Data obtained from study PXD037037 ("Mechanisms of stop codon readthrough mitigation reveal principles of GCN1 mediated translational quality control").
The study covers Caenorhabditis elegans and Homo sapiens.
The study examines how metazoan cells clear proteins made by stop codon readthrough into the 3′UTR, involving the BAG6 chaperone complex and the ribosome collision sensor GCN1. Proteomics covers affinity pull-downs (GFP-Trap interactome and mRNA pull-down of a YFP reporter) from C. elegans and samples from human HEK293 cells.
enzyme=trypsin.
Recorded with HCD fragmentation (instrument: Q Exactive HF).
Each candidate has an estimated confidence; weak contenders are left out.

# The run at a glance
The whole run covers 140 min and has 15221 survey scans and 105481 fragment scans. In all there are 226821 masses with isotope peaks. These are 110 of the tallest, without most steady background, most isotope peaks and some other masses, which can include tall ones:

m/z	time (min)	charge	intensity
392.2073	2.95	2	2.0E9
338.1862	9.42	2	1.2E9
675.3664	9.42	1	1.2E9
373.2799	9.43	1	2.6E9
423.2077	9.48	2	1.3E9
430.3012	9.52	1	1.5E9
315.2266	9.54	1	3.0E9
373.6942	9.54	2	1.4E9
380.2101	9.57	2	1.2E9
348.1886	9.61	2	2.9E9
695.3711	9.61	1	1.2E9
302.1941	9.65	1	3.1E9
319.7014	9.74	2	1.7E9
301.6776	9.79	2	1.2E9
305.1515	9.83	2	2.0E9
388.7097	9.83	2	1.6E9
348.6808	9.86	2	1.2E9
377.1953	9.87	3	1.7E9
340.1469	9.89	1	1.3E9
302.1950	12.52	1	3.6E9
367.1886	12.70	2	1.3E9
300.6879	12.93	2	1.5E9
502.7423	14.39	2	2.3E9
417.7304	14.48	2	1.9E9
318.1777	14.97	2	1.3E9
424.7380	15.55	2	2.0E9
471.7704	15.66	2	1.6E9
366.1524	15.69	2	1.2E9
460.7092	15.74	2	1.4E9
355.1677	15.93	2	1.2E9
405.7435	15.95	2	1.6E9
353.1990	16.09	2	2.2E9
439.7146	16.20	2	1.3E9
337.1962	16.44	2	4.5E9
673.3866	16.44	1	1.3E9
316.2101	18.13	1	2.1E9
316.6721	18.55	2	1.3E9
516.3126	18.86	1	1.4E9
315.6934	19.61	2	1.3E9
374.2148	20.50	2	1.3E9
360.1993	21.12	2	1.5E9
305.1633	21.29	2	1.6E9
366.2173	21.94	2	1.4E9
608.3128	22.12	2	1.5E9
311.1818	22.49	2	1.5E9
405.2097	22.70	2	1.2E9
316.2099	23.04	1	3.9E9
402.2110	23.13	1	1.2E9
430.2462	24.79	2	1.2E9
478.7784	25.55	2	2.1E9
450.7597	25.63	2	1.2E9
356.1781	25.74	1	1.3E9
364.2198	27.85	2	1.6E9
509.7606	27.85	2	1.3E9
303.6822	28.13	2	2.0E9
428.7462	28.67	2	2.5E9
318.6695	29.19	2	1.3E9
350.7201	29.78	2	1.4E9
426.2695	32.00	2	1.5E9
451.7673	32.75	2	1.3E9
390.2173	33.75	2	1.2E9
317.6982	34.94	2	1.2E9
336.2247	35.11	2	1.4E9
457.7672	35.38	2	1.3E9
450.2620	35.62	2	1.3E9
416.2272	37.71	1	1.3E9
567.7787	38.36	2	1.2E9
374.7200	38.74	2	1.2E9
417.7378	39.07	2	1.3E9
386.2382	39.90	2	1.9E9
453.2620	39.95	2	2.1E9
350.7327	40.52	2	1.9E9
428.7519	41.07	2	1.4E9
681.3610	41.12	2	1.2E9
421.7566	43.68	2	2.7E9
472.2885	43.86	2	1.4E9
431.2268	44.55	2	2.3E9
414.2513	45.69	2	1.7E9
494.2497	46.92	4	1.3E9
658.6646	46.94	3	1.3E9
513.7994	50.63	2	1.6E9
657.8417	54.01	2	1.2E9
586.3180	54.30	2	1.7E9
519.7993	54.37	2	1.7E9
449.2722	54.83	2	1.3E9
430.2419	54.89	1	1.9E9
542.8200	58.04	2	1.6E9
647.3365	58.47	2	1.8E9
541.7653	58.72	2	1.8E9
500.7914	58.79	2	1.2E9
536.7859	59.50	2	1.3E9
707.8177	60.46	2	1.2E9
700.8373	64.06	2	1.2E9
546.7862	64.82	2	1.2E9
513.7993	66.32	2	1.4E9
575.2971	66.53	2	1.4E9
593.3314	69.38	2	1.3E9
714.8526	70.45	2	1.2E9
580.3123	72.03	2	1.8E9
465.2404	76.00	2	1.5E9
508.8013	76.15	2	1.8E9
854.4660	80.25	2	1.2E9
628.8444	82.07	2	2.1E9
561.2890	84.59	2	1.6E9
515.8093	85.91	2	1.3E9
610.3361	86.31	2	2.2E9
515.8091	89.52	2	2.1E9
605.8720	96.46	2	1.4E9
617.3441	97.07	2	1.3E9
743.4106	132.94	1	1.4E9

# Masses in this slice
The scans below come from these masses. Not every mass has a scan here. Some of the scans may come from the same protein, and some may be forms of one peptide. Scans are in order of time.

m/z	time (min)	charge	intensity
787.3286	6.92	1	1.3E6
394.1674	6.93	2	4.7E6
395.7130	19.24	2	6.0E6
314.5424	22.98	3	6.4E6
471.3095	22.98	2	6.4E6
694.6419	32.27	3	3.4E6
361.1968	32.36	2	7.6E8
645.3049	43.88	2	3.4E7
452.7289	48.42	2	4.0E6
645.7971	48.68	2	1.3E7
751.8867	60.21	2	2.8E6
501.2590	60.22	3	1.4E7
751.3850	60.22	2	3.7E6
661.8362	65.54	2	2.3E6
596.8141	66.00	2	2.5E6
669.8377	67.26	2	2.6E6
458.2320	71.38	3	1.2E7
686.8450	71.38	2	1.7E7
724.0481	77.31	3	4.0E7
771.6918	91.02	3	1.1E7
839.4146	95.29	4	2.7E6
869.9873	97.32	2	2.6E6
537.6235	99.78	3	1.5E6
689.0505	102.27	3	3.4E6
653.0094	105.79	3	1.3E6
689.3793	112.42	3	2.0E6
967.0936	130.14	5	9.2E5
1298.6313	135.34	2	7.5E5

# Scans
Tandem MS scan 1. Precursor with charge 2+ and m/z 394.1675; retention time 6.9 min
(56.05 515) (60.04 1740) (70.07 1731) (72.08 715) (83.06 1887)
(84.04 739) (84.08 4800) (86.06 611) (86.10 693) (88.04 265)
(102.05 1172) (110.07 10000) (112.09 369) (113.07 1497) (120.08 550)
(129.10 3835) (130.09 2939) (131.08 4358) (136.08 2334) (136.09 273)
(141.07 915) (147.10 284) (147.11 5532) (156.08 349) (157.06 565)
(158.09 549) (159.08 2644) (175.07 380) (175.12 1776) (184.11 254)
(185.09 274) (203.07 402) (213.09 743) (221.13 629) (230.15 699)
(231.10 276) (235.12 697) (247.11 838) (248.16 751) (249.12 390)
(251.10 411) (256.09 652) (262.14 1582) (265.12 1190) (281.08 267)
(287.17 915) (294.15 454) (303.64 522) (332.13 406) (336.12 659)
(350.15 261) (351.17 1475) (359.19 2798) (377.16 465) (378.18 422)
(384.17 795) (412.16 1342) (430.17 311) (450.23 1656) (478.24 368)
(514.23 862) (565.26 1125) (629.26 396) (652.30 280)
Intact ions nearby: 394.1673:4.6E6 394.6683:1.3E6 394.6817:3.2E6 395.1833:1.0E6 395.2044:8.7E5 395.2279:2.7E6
What it could be:
1. ASDYGM[Oxidation]K | 99%
Marked peaks: 60.04 -> S immonium | 84.08 -> K-NH3 immonium | 88.04 -> D immonium | 129.10 -> y(1)-H2O | 130.09 -> y(1)-NH3 | 131.08 -> a(2) | 136.08 -> Y immonium | 141.07 -> b(2)-H2O | 147.11 -> y(1) | 159.08 -> b(2) | 230.15 -> y(2)-CH4SO | 256.09 -> b(3)-H2O | 287.17 -> y(3)-CH4SO | 294.15 -> y(2) | 336.12 -> internal DYG | 351.17 -> y(3) | 450.23 -> y(4)-CH4SO | 514.23 -> y(4) | 565.26 -> y(5)-CH4SO | 629.26 -> y(5) | 652.30 -> y(6)-CH4SO

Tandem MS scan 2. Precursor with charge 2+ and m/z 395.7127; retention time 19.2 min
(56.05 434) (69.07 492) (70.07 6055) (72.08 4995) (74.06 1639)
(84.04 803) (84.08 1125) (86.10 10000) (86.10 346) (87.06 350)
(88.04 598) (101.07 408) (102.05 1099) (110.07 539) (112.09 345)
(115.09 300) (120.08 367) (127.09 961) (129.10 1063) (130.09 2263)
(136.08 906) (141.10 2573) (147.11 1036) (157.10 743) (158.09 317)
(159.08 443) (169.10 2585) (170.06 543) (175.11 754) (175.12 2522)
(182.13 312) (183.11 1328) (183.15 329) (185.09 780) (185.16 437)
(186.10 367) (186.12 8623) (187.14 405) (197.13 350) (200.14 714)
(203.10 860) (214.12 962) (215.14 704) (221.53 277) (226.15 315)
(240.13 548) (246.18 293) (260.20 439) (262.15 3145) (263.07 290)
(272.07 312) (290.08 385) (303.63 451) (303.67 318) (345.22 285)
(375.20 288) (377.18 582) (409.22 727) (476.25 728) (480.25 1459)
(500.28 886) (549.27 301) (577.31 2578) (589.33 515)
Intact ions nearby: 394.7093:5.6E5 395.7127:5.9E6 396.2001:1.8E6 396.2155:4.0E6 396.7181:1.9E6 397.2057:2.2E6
What it could be:
1. NVPAAYR | 95%
Marked peaks: 70.07 -> P immonium | 72.08 -> V immonium | 87.06 -> a(1) | 112.09 -> R-NH3 immonium | 136.08 -> Y immonium | 158.09 -> y(1)-NH3 | 175.12 -> y(1) | 186.12 -> a(2) | 214.12 -> b(2) | 240.13 -> internal PAA | 409.22 -> y(3) | 480.25 -> y(4) | 577.31 -> y(5)

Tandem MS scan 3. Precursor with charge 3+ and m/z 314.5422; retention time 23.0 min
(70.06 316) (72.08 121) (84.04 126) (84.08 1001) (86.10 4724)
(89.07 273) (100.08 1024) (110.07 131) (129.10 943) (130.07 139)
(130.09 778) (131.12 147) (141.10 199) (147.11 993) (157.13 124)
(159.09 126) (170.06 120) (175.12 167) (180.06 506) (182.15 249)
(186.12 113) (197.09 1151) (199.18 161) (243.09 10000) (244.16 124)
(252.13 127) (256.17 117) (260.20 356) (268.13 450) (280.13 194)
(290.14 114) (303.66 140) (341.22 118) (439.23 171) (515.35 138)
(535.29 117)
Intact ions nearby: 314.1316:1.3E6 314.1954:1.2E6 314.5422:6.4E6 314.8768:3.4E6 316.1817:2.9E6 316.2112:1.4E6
What it could be:
1. QIQKAIIK | 90%
Marked peaks: 84.04 -> Q-NH3 immonium | 84.08 -> K-NH3 immonium | 86.10 -> L/I immonium | 129.10 -> y(1)-H2O | 130.09 -> y(1)-NH3 | 147.11 -> y(1) | 260.20 -> y(2)

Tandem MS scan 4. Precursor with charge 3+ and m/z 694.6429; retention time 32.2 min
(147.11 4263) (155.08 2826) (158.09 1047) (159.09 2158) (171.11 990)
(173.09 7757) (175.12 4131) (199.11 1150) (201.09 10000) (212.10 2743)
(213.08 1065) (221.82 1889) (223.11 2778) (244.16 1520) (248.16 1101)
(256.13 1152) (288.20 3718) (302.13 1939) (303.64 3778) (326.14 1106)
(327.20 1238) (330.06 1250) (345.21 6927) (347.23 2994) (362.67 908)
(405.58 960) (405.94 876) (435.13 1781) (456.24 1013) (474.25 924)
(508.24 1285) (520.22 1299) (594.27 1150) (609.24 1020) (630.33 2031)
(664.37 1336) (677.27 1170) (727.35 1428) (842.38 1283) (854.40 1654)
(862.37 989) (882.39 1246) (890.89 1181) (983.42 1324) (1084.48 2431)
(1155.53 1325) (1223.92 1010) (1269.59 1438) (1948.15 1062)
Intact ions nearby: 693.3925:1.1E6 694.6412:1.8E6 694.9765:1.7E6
What it could be:
1. AETPNNWNATEDQHEPTK | 99%
Marked peaks: 147.11 -> y(1) | 159.09 -> W immonium | 171.11 -> internal TP-CO | 173.09 -> a(2) | 199.11 -> internal TP | 201.09 -> b(2) | 212.10 -> internal PN | 248.16 -> y(2) | 302.13 -> b(3) | 326.14 -> internal PNN | 327.20 -> y(3)-H2O | 345.21 -> y(3) | 456.24 -> y(4)-H2O | 474.25 -> y(4) | 594.27 -> y(15)+++ | 842.38 -> y(14)++ | 854.40 -> y(7) | 882.39 -> y(15)-NH3++ | 890.89 -> y(15)++ | 1084.48 -> y(9) | 1155.53 -> y(10) | 1269.59 -> y(11)

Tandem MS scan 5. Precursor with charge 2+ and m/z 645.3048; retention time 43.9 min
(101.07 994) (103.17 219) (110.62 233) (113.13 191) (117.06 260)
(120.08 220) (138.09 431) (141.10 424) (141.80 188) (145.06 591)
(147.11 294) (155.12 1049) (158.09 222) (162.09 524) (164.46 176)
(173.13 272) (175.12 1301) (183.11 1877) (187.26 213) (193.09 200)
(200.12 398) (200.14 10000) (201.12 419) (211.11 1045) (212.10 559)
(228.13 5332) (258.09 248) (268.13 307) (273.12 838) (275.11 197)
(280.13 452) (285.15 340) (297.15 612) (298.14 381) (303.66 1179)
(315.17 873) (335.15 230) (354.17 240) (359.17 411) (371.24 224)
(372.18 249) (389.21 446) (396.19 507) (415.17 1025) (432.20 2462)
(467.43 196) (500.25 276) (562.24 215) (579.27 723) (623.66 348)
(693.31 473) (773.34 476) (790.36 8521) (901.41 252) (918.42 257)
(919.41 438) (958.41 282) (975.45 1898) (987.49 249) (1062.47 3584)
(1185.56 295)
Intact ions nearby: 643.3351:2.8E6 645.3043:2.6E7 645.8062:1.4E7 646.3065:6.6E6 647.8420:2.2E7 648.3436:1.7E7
What it could be:
1. NLSGQPNFPC[Carbamidomethyl]R | 99%
Marked peaks: 101.07 -> Q immonium | 117.06 -> internal SG-CO | 120.08 -> F immonium | 145.06 -> internal SG | 158.09 -> y(1)-NH3 | 173.13 -> internal LS-CO | 175.12 -> y(1) | 183.11 -> internal LS-H2O | 200.14 -> a(2) | 201.12 -> internal LS | 211.11 -> b(2)-NH3 | 212.10 -> internal PN | 228.13 -> b(2) | 258.09 -> internal PC[Carbamidomethyl] | 273.12 -> internal SGQ | 297.15 -> b(3)-H2O | 298.14 -> b(3)-NH3 | 315.17 -> b(3) | 335.15 -> y(2) | 354.17 -> b(4)-H2O | 359.17 -> internal PNF | 415.17 -> y(3)-NH3 | 432.20 -> y(3) | 579.27 -> y(4) | 693.31 -> y(5) | 773.34 -> y(6)-NH3 | 790.36 -> y(6) | 918.42 -> y(7) | 958.41 -> y(8)-NH3 | 975.45 -> y(8) | 1062.47 -> y(9)

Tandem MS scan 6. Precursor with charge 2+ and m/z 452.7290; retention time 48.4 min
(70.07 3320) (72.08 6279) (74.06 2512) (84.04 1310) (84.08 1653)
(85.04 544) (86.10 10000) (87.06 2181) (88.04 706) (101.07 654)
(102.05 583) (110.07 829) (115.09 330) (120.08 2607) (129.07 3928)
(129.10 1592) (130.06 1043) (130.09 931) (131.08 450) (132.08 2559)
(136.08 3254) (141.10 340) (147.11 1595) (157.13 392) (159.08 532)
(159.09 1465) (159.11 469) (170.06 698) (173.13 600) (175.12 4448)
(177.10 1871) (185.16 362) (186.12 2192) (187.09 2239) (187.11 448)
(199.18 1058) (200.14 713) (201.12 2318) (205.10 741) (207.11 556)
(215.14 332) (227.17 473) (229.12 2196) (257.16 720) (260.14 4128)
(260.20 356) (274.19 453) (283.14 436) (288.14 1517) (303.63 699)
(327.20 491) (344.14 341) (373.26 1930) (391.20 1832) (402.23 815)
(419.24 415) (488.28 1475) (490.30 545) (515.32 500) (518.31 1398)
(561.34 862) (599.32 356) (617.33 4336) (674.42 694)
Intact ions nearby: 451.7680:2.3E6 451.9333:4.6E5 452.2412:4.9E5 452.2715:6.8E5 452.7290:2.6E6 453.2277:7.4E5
What it could be:
1. TWEDVVR | 99%
Marked peaks: 72.08 -> V immonium | 74.06 -> a(1) | 84.04 -> E-H2O immonium | 88.04 -> D immonium | 102.05 -> E immonium | 159.09 -> W immonium | 175.12 -> y(1) | 257.16 -> y(2)-NH3 | 260.14 -> a(2) | 274.19 -> y(2) | 288.14 -> b(2) | 344.14 -> internal EDV | 373.26 -> y(3) | 488.28 -> y(4) | 599.32 -> y(5)-H2O | 617.33 -> y(5)

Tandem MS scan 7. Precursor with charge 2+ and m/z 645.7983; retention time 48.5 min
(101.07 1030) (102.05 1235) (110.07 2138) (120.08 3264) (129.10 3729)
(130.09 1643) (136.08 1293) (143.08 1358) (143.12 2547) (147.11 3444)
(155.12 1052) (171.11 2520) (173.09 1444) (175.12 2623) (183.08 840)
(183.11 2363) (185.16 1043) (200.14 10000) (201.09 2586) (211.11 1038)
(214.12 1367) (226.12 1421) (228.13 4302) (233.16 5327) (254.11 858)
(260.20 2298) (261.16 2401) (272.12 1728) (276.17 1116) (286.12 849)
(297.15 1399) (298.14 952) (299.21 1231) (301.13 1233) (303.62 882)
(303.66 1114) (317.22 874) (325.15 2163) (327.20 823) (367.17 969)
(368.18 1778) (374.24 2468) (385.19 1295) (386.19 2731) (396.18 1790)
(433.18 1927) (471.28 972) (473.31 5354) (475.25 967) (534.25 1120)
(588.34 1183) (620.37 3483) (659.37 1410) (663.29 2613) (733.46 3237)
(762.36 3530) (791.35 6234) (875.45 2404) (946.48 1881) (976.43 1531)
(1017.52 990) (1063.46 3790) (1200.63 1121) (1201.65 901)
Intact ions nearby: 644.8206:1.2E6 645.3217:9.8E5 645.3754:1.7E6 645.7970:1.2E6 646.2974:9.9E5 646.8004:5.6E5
What it could be:
1. NLSGQPN[Deamidated]FPC[Carbamidomethyl]R | 25%
Marked peaks: 101.07 -> Q immonium | 120.08 -> F immonium | 175.12 -> y(1) | 200.14 -> a(2) | 211.11 -> b(2)-NH3 | 228.13 -> b(2) | 297.15 -> b(3)-H2O | 298.14 -> b(3)-NH3 | 396.18 -> y(6)++ | 791.35 -> y(6) | 976.43 -> y(8) | 1063.46 -> y(9)

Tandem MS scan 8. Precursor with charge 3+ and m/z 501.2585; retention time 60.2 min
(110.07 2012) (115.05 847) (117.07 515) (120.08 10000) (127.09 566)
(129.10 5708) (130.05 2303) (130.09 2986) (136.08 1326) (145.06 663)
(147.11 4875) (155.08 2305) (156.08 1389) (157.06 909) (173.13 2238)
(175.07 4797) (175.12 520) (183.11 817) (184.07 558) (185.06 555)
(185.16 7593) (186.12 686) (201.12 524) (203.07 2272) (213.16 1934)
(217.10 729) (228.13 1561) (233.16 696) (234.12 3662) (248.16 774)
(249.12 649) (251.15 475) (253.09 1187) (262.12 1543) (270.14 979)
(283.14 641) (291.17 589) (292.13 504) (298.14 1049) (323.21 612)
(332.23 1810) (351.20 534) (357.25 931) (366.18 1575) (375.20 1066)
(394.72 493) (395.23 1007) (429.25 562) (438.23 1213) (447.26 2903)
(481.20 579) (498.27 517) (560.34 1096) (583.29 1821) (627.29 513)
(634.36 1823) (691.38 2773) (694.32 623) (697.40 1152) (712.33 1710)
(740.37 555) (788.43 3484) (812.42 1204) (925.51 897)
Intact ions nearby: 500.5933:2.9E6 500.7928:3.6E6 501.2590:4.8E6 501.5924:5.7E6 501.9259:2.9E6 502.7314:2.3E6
What it could be:
1. DSINFLDHIN[Deamidated]GKK | 99%
Marked peaks: 110.07 -> H immonium | 120.08 -> F immonium | 129.10 -> y(1)-H2O | 130.09 -> y(1)-NH3 | 147.11 -> y(1) | 175.07 -> a(2) | 185.06 -> b(2)-H2O | 203.07 -> b(2) | 298.14 -> b(3)-H2O | 332.23 -> y(3) | 366.18 -> internal LDH | 375.20 -> internal INF | 429.25 -> y(4)-H2O | 447.26 -> y(4) | 481.20 -> internal DHIN[Deamidated] | 560.34 -> y(5) | 697.40 -> y(6) | 812.42 -> y(7) | 925.51 -> y(8)

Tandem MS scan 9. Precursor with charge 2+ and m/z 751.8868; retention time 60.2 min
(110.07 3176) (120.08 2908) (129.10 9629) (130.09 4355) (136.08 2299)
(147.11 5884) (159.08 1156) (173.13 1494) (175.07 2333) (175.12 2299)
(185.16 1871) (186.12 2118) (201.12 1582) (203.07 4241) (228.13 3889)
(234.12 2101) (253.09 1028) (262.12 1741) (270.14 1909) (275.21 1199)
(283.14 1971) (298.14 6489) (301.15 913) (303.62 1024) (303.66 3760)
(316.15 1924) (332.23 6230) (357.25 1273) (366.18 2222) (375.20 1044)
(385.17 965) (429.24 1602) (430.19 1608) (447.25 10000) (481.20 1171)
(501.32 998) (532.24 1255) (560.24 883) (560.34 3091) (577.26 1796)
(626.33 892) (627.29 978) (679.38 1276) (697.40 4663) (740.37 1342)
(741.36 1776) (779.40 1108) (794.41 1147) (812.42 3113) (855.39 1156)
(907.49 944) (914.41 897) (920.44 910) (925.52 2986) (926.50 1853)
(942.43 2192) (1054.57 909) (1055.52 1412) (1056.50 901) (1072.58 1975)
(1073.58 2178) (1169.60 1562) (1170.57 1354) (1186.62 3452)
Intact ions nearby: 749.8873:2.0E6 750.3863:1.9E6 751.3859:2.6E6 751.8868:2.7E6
What it could be:
1. DSINFLDHIN[Deamidated]GKK via the M+1 peak | 90%
Marked peaks: 110.07 -> H immonium | 120.08 -> F immonium | 129.10 -> y(1)-H2O | 130.09 -> y(1)-NH3 | 147.11 -> y(1) | 173.13 -> internal SI-CO | 175.07 -> a(2) | 186.12 -> internal GK | 201.12 -> internal SI | 203.07 -> b(2) | 228.13 -> internal IN | 234.12 -> internal NF-CO | 253.09 -> internal DH | 262.12 -> internal NF | 275.21 -> y(2) | 298.14 -> b(3)-H2O | 301.15 -> internal N[Deamidated]GK | 316.15 -> b(3) | 332.23 -> y(3) | 366.18 -> internal LDH | 375.20 -> internal INF | 429.24 -> y(4)-H2O | 430.19 -> b(4) | 447.25 -> y(4) | 481.20 -> internal DHIN[Deamidated] | 560.34 -> y(5) | 577.26 -> b(5) | 697.40 -> y(6) | 794.41 -> y(7)-H2O | 812.42 -> y(7) | 942.43 -> b(8) | 1054.57 -> y(9)-H2O | 1055.52 -> b(9) | 1072.58 -> y(9) | 1073.58 -> y(9) 13C | 1169.60 -> y(10)-NH3 | 1186.62 -> y(10)

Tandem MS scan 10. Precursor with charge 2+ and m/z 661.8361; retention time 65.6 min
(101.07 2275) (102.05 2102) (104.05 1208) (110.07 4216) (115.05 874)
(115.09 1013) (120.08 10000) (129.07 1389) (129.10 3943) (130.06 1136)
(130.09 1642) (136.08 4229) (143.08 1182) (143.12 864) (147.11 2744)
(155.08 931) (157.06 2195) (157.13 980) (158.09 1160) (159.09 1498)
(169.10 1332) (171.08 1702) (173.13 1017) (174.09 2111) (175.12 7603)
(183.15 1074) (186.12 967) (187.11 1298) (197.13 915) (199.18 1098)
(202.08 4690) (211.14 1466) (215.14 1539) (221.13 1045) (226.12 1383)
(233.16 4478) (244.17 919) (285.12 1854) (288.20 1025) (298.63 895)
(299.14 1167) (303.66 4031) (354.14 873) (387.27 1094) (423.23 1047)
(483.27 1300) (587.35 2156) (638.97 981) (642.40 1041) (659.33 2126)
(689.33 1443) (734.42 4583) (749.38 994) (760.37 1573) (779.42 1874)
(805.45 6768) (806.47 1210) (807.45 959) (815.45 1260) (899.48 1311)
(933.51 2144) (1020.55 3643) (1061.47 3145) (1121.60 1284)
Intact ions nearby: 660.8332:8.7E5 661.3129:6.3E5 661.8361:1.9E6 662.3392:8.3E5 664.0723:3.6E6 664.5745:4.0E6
What it could be:
1. NSTSQAFAEVLR | 99%
Marked peaks: 101.07 -> Q immonium | 102.05 -> E immonium | 120.08 -> F immonium | 158.09 -> y(1)-NH3 | 174.09 -> a(2) | 175.12 -> y(1) | 202.08 -> b(2) | 285.12 -> b(3)-H2O | 288.20 -> y(2) | 387.27 -> y(3) | 587.35 -> y(5) | 734.42 -> y(6) | 805.45 -> y(7) | 933.51 -> y(8) | 1020.55 -> y(9) | 1121.60 -> y(10)

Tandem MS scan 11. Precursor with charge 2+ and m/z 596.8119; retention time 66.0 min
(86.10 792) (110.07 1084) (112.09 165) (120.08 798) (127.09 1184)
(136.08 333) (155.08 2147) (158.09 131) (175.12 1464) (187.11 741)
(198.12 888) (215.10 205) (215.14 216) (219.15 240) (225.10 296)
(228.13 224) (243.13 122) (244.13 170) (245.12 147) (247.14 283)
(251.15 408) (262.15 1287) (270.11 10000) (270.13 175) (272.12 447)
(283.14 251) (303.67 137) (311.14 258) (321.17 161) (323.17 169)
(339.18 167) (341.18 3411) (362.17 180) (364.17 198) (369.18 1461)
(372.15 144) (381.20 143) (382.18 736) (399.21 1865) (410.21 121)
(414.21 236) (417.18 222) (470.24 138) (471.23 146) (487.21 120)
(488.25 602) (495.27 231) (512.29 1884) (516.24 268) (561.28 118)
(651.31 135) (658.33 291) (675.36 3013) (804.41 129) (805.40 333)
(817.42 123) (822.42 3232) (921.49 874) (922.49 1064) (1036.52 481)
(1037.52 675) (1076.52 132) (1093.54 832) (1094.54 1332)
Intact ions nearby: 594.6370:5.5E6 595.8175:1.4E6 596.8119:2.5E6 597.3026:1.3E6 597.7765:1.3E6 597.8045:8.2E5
What it could be:
1. VQHC[Carbamidomethyl]RIHSR | 85%
Marked peaks: 86.10 -> L/I immonium | 110.07 -> H immonium | 112.09 -> R-NH3 immonium | 158.09 -> y(1)-NH3 | 175.12 -> y(1) | 228.13 -> b(2) | 245.12 -> y(2)-NH3 | 262.15 -> y(2) | 381.20 -> y(3)-H2O | 382.18 -> y(3)-NH3 | 399.21 -> y(3) | 495.27 -> y(4)-NH3 | 512.29 -> y(4) | 1076.52 -> y(8)-NH3 | 1093.54 -> y(8)

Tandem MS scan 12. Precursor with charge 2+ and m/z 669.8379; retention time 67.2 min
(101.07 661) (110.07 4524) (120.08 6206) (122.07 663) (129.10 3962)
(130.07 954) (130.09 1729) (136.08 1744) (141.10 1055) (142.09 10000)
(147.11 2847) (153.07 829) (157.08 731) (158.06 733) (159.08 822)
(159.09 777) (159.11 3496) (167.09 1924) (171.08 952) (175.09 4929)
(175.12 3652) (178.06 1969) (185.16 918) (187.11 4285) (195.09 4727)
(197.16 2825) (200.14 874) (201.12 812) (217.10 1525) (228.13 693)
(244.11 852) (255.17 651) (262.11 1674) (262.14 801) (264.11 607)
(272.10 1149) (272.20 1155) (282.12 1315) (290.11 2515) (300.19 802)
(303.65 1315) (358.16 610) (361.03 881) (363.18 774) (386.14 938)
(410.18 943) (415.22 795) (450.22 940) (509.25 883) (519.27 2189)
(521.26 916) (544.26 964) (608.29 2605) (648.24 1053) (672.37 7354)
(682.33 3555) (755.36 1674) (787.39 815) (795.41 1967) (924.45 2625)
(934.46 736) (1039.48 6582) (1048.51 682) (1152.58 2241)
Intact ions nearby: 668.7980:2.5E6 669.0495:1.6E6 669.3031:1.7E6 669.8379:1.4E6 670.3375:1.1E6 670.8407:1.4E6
What it could be:
1. TVVDFSC[Carbamidomethyl]LLER | 45%
Marked peaks: 120.08 -> F immonium | 175.12 -> y(1) | 201.12 -> b(2) | 272.20 -> a(3) | 300.19 -> b(3) | 415.22 -> b(4) | 924.45 -> y(7) | 1039.48 -> y(8)
Further peaks fit a co-eluting peptide: GHSGAVMELHYNTDGSM[Oxidation]LFSASTDK (4+), giving 147.11 -> y(1) | 195.09 -> b(2) | 282.12 -> b(3) | 363.18 -> y(3) | 410.18 -> b(5) | 450.22 -> y(4) | 509.25 -> b(6) | 521.26 -> y(5) | 608.29 -> y(6) | 755.36 -> y(7)

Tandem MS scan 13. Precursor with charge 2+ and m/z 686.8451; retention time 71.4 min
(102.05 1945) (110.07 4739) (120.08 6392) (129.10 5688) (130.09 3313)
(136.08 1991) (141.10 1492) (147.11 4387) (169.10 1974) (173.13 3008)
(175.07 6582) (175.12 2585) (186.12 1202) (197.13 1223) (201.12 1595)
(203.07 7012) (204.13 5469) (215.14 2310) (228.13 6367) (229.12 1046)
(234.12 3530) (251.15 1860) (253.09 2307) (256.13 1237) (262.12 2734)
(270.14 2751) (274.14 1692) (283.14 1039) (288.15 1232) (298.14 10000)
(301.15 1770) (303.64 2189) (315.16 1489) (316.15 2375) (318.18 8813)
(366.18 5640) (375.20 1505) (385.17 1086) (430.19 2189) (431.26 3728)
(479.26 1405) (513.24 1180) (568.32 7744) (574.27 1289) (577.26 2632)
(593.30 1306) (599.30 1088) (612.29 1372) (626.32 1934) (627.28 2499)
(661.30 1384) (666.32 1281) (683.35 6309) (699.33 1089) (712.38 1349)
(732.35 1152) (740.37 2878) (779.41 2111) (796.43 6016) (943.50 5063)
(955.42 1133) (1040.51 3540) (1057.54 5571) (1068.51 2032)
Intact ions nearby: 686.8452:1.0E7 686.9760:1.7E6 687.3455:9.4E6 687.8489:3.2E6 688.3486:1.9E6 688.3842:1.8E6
Against scan 8, the neutral mass is about 129.08 Da lighter. The peaks in common include that scan's b(2) and y(1). Shifted by that mass: that scan's y(4) to 318.18 (y(3) here), y(5) to 431.26 (y(4) here), y(6) to 568.32 (y(5) here), y(7) to 683.35 (y(6) here), y(8) to 796.43 (y(7) here).
What it could be:
1. DSINFLDHINGK | 99%
Marked peaks: 110.07 -> H immonium | 120.08 -> F immonium | 129.10 -> y(1)-H2O | 130.09 -> y(1)-NH3 | 147.11 -> y(1) | 173.13 -> internal SI-CO | 175.07 -> a(2) | 186.12 -> y(2)-H2O | 201.12 -> internal SI | 203.07 -> b(2) | 204.13 -> y(2) | 228.13 -> internal IN | 229.12 -> internal LD | 234.12 -> internal NF-CO | 251.15 -> internal HI | 253.09 -> internal DH | 262.12 -> internal NF | 288.15 -> a(3) | 298.14 -> b(3)-H2O | 301.15 -> y(3)-NH3 | 315.16 -> internal SIN | 316.15 -> b(3) | 318.18 -> y(3) | 366.18 -> internal LDH | 375.20 -> internal INF | 430.19 -> b(4) | 431.26 -> y(4) | 479.26 -> internal LDHI | 513.24 -> internal FLDH | 568.32 -> y(5) | 577.26 -> b(5) | 666.32 -> y(6)-NH3 | 683.35 -> y(6) | 779.41 -> y(7)-NH3 | 796.43 -> y(7) | 943.50 -> y(8) | 1040.51 -> y(9)-NH3 | 1057.54 -> y(9)

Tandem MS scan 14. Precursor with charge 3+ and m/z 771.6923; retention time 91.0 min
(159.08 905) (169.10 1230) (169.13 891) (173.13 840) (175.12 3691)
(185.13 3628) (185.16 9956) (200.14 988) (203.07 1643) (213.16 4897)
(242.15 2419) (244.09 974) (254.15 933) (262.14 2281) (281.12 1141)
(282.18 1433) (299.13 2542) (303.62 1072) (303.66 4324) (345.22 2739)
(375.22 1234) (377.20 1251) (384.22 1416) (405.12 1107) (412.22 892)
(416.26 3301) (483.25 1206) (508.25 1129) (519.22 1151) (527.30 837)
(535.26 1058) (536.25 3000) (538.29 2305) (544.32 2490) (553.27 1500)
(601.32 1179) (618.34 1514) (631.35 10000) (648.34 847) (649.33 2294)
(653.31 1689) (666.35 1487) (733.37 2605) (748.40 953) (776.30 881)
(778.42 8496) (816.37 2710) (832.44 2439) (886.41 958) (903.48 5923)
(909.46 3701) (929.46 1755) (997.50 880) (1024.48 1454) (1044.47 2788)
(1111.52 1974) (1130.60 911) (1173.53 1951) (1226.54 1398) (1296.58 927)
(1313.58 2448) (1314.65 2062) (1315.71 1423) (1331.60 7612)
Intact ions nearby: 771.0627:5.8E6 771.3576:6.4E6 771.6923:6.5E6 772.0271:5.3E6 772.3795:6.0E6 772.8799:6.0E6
What it could be: no reliable match
Seems to contain ions of: QGNGPVLVC[Carbamidomethyl]APSNIAVDQLTEK (3+), giving 377.20 -> y(3) | 553.27 -> b(6) | 618.34 -> y(5) | 666.35 -> b(7) | 733.37 -> y(6) | 832.44 -> y(7) | 903.48 -> y(8) | 1130.60 -> y(10)

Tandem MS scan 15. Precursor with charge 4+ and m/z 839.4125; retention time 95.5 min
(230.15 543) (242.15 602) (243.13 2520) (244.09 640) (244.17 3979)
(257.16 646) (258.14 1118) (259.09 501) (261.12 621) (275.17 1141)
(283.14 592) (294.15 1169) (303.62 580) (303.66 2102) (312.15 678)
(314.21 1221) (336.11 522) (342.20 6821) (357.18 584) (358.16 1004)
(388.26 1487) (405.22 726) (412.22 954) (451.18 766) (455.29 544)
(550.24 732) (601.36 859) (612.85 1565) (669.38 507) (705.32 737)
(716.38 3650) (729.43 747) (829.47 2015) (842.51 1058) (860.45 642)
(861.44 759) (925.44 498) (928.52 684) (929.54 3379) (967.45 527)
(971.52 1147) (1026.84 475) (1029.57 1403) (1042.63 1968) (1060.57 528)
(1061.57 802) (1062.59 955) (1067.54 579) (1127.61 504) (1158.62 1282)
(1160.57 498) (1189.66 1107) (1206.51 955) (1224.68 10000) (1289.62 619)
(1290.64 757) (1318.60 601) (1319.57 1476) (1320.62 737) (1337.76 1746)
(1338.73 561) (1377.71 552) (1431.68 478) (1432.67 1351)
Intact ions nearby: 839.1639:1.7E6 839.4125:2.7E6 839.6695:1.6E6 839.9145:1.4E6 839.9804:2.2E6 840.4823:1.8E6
What it could be:
1. FESSFSHKPSLFNKFWQTYSSAEEVLQK via the M+3 peak | 45%
2. FESSFSHKPSLFN[Deamidated]KFWQTYSSAEEVLQK via the M+2 peak | 5%
A deamidated peptide is hard to tell from a heavier isotope of the unmodified one.
Marked peaks, assuming the first: 244.17 -> y(4)++ | 257.16 -> y(2)-H2O | 258.14 -> y(2)-NH3 | 275.17 -> y(2) | 388.26 -> y(3) | 451.18 -> b(4) | 1377.71 -> y(23)++

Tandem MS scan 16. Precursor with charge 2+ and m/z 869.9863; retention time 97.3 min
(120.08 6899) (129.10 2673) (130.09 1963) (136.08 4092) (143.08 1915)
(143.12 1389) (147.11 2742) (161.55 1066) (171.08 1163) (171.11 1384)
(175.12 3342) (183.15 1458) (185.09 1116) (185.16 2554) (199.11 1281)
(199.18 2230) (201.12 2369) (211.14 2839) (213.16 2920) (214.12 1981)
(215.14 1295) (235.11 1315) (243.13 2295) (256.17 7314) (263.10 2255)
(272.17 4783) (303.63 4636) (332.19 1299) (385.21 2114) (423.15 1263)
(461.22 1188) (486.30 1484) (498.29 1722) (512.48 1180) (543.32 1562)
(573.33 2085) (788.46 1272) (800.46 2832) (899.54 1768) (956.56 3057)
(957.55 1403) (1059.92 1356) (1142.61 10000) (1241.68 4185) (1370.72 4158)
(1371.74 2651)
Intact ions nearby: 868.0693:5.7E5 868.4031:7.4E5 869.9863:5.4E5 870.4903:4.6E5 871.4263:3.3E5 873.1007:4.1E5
What it could be:
1. AALIEVGEGVNLSTIPR | 99%
Marked peaks: 143.08 -> b(2) | 175.12 -> y(1) | 183.15 -> internal IP-CO | 201.12 -> internal LS | 211.14 -> internal IP | 214.12 -> internal VN | 215.14 -> internal TI | 243.13 -> internal IE | 256.17 -> b(3) | 272.17 -> y(2) | 486.30 -> y(4) | 498.29 -> b(5) | 573.33 -> y(5) | 800.46 -> y(7) | 899.54 -> y(8) | 956.56 -> y(9) | 1142.61 -> y(11) | 1241.68 -> y(12) | 1370.72 -> y(13)

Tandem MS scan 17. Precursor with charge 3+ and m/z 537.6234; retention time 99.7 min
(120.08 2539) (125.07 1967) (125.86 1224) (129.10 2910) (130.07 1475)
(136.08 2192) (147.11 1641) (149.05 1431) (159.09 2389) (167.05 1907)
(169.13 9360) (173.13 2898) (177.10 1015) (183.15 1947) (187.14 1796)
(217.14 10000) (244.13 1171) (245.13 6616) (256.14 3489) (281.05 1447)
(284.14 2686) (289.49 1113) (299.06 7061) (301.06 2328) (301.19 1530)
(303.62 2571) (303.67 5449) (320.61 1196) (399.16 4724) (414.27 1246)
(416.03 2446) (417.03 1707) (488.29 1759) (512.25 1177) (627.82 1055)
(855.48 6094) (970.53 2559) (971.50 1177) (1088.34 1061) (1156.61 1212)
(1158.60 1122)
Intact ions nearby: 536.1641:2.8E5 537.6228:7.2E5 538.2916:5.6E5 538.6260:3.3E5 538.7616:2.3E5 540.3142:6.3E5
What it could be:
1. IMLPWDPTGK[Carboxymethyl]IGPK | 70%
Marked peaks: 129.10 -> y(1)-H2O | 147.11 -> y(1) | 159.09 -> W immonium | 217.14 -> a(2) | 245.13 -> b(2) | 301.19 -> y(3) | 399.16 -> internal PWD | 414.27 -> y(4) | 512.25 -> internal LPWD | 855.48 -> y(8) | 970.53 -> y(9) | 1156.61 -> y(10)

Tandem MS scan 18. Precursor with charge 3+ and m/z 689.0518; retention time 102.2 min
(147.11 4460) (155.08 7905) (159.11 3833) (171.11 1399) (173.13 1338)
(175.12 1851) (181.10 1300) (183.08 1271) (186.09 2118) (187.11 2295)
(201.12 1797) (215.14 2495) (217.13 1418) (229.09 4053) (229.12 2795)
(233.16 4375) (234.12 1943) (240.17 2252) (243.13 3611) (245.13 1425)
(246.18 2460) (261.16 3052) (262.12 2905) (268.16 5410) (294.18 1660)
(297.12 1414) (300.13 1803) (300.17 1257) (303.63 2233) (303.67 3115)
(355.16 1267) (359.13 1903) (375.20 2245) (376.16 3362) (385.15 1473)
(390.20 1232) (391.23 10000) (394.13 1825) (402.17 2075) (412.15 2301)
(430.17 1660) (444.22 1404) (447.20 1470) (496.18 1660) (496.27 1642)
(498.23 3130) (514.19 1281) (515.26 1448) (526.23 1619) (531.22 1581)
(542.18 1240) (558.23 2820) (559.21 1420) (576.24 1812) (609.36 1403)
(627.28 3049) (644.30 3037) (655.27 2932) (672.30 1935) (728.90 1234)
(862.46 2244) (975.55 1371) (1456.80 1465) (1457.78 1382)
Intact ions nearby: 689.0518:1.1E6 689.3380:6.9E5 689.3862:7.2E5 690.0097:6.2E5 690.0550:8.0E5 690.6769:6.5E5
What it could be:
1. PGIVELPTLEELK[Carbamidomethyl]VDEVK | 30%
Marked peaks: 147.11 -> y(1) | 155.08 -> b(2) | 240.17 -> a(3) | 246.18 -> y(2) | 268.16 -> b(3) | 496.27 -> b(5) | 609.36 -> b(6) | 728.90 -> y(12)++ | 975.55 -> y(17)-H2O++ | 1456.80 -> y(12)

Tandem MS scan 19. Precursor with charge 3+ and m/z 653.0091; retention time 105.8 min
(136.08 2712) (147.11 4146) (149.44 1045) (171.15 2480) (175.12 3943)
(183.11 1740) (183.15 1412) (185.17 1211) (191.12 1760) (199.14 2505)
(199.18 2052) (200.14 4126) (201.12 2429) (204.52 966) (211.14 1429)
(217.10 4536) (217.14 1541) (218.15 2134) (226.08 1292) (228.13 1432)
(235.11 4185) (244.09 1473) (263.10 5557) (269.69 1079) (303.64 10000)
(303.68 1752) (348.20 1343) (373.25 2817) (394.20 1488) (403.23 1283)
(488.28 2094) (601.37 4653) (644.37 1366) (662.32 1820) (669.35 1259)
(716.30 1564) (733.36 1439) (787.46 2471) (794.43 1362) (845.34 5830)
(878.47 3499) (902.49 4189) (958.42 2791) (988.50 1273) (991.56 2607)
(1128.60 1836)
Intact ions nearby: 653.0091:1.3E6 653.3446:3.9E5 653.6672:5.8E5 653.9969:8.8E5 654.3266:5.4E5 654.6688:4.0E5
What it could be:
1. FDLNEPLHLSFLQNAAK | 99%
Marked peaks: 147.11 -> y(1) | 200.14 -> y(2)-H2O | 201.12 -> y(2)-NH3 | 218.15 -> y(2) | 235.11 -> a(2) | 263.10 -> b(2) | 348.20 -> internal PLH | 403.23 -> y(4) | 644.37 -> y(6) | 878.47 -> y(8) | 991.56 -> y(9) | 1128.60 -> y(10)
Further peaks fit a co-eluting peptide: GHYTEGAELVDSVLDVVR (3+), giving 175.12 -> y(1) | 373.25 -> y(3) | 488.28 -> y(4) | 601.37 -> y(5) | 716.30 -> b(7) | 787.46 -> y(7) | 845.34 -> b(8) | 902.49 -> y(8) | 958.42 -> b(9)

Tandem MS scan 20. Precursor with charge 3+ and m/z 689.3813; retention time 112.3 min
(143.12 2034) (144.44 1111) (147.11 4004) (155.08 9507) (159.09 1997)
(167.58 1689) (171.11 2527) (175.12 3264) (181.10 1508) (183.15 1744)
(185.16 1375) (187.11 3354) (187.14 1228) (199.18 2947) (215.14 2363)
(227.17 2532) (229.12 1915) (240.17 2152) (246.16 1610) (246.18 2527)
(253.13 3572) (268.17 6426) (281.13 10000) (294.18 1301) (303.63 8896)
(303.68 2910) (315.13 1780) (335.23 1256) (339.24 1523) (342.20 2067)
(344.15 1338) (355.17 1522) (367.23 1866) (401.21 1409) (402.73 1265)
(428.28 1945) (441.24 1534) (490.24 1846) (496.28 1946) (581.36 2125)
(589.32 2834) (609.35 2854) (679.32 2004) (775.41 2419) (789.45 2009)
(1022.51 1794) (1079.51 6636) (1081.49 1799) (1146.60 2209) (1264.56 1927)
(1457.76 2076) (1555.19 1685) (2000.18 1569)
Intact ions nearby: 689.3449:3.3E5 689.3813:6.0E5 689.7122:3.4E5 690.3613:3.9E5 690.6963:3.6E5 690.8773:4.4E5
What it could be:
1. PGIVELPTLEELK[Carboxymethyl]VDEVK | 75%
Marked peaks: 147.11 -> y(1) | 155.08 -> b(2) | 240.17 -> a(3) | 246.18 -> y(2) | 268.17 -> b(3) | 339.24 -> a(4) | 342.20 -> internal IVE | 344.15 -> internal VDE | 367.23 -> b(4) | 490.24 -> y(4) | 496.28 -> b(5) | 589.32 -> y(5) | 609.35 -> b(6) | 775.41 -> y(6) | 789.45 -> b(8)-H2O | 1146.60 -> y(9) | 1457.76 -> y(12)

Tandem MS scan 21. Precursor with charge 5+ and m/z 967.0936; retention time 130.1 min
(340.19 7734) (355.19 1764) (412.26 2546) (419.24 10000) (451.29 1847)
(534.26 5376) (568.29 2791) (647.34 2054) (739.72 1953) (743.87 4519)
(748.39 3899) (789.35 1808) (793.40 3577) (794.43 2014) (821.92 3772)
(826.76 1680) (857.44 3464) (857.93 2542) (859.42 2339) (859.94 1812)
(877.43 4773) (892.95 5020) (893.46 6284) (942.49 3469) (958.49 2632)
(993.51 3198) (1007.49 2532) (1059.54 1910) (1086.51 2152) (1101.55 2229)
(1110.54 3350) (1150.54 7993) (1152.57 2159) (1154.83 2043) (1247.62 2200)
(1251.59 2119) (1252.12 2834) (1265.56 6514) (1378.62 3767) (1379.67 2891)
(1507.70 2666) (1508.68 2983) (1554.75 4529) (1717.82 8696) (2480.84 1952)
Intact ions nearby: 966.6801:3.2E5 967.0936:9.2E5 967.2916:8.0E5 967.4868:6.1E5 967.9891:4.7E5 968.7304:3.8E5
What it could be: unknown

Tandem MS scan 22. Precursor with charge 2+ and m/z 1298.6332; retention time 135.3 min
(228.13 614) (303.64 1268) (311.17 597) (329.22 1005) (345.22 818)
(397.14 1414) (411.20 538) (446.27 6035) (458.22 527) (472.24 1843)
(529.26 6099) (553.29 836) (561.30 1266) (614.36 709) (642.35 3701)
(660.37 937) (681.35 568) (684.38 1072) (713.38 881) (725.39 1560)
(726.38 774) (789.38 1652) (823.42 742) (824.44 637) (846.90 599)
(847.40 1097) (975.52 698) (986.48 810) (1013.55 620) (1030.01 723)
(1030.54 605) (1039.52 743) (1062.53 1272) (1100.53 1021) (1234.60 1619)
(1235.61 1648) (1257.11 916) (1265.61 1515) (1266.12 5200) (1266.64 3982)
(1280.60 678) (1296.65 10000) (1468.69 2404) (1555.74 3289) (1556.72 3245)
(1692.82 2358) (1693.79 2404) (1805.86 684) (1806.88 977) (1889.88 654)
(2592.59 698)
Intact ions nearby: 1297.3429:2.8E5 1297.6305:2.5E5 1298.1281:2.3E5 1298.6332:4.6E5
What it could be:
1. KFVDGLMIHSGDPVNYYVDTAVR | 90%
Marked peaks: 311.17 -> internal PVN | 345.22 -> y(3) | 397.14 -> internal HSGD | 446.27 -> y(4) | 529.26 -> b(5)-H2O | 561.30 -> y(5) | 642.35 -> y(6)-H2O | 660.37 -> b(6) | 823.42 -> y(7) | 846.90 -> y(15)++ | 847.40 -> y(15)++ 13C | 986.48 -> y(8) | 1100.53 -> y(9) | 1234.60 -> y(22)++ | 1296.65 -> y(11) | 1468.69 -> y(13) | 1555.74 -> y(14) | 1692.82 -> y(15) | 1805.86 -> y(16)

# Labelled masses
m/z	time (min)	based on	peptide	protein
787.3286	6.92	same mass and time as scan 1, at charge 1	ASDYGM[Oxidation]K	MLEC
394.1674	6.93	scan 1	ASDYGM[Oxidation]K	MLEC
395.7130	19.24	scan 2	NVPAAYR	M6PR
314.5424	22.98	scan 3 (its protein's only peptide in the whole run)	QIQKAIIK	OR51F2 (rests on one peptide)
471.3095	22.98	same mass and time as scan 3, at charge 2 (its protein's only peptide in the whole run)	QIQKAIIK	OR51F2 (rests on one peptide)
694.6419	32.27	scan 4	AETPNNWNATEDQHEPTK	PNMA8A
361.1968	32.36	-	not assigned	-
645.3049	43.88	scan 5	NLSGQPNFPC[Carbamidomethyl]R	TM9SF3
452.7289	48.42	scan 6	TWEDVVR	PNMA8A
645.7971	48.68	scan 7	NLSGQPN[Deamidated]FPC[Carbamidomethyl]R (only a guess)	TM9SF3, if the peptide is right
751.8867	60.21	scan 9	DSINFLDHIN[Deamidated]GKK via the M+1 peak	ZMAT2
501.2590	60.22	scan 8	DSINFLDHIN[Deamidated]GKK	ZMAT2
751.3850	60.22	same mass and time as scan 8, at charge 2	DSINFLDHIN[Deamidated]GKK	ZMAT2
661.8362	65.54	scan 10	NSTSQAFAEVLR	GTPBP8
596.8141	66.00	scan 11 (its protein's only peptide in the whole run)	VQHC[Carbamidomethyl]RIHSR	PLCG1 (rests on one peptide)
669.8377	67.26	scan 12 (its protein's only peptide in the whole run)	TVVDFSC[Carbamidomethyl]LLER (only a guess)	nhr-183, if the peptide is right (rests on one peptide)
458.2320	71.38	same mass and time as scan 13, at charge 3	DSINFLDHINGK	ZMAT2 (or a close relative)
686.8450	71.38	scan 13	DSINFLDHINGK	ZMAT2 (or a close relative)
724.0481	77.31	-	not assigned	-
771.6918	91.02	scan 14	not assigned	-
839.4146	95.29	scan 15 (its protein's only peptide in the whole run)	FESSFSHKPSLFNKFWQTYSSAEEVLQK via the M+3 peak (only a guess)	UBA6, if the peptide is right (rests on one peptide)
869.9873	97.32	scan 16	AALIEVGEGVNLSTIPR	PNMA8A
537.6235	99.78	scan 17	IMLPWDPTGK[Carboxymethyl]IGPK (uncertain)	RPS3, if the peptide is right
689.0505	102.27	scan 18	PGIVELPTLEELK[Carbamidomethyl]VDEVK (only a guess)	NDUFA8, if the peptide is right
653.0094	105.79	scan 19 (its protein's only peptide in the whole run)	FDLNEPLHLSFLQNAAK	UBA6 (rests on one peptide)
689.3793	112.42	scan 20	PGIVELPTLEELK[Carboxymethyl]VDEVK (uncertain)	NDUFA8, if the peptide is right
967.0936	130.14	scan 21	not assigned	-
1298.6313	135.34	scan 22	KFVDGLMIHSGDPVNYYVDTAVR	RPS3

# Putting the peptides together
- Scans 4, 6 and 16: 3 peptides of Paraneoplastic antigen-like protein 8A (PNMA8A, Q86V59, Homo sapiens). These scans cover residues 68-84, 120-126 and 212-229 of its 439 residues.
- Scans 8, 9 and 13: 2 peptides of Zinc finger matrin-type protein 2 (ZMAT2, Q96NC0, Homo sapiens). These scans cover residues 91-103 of its 199 residues. 1 of the peptides could also come from a close relative.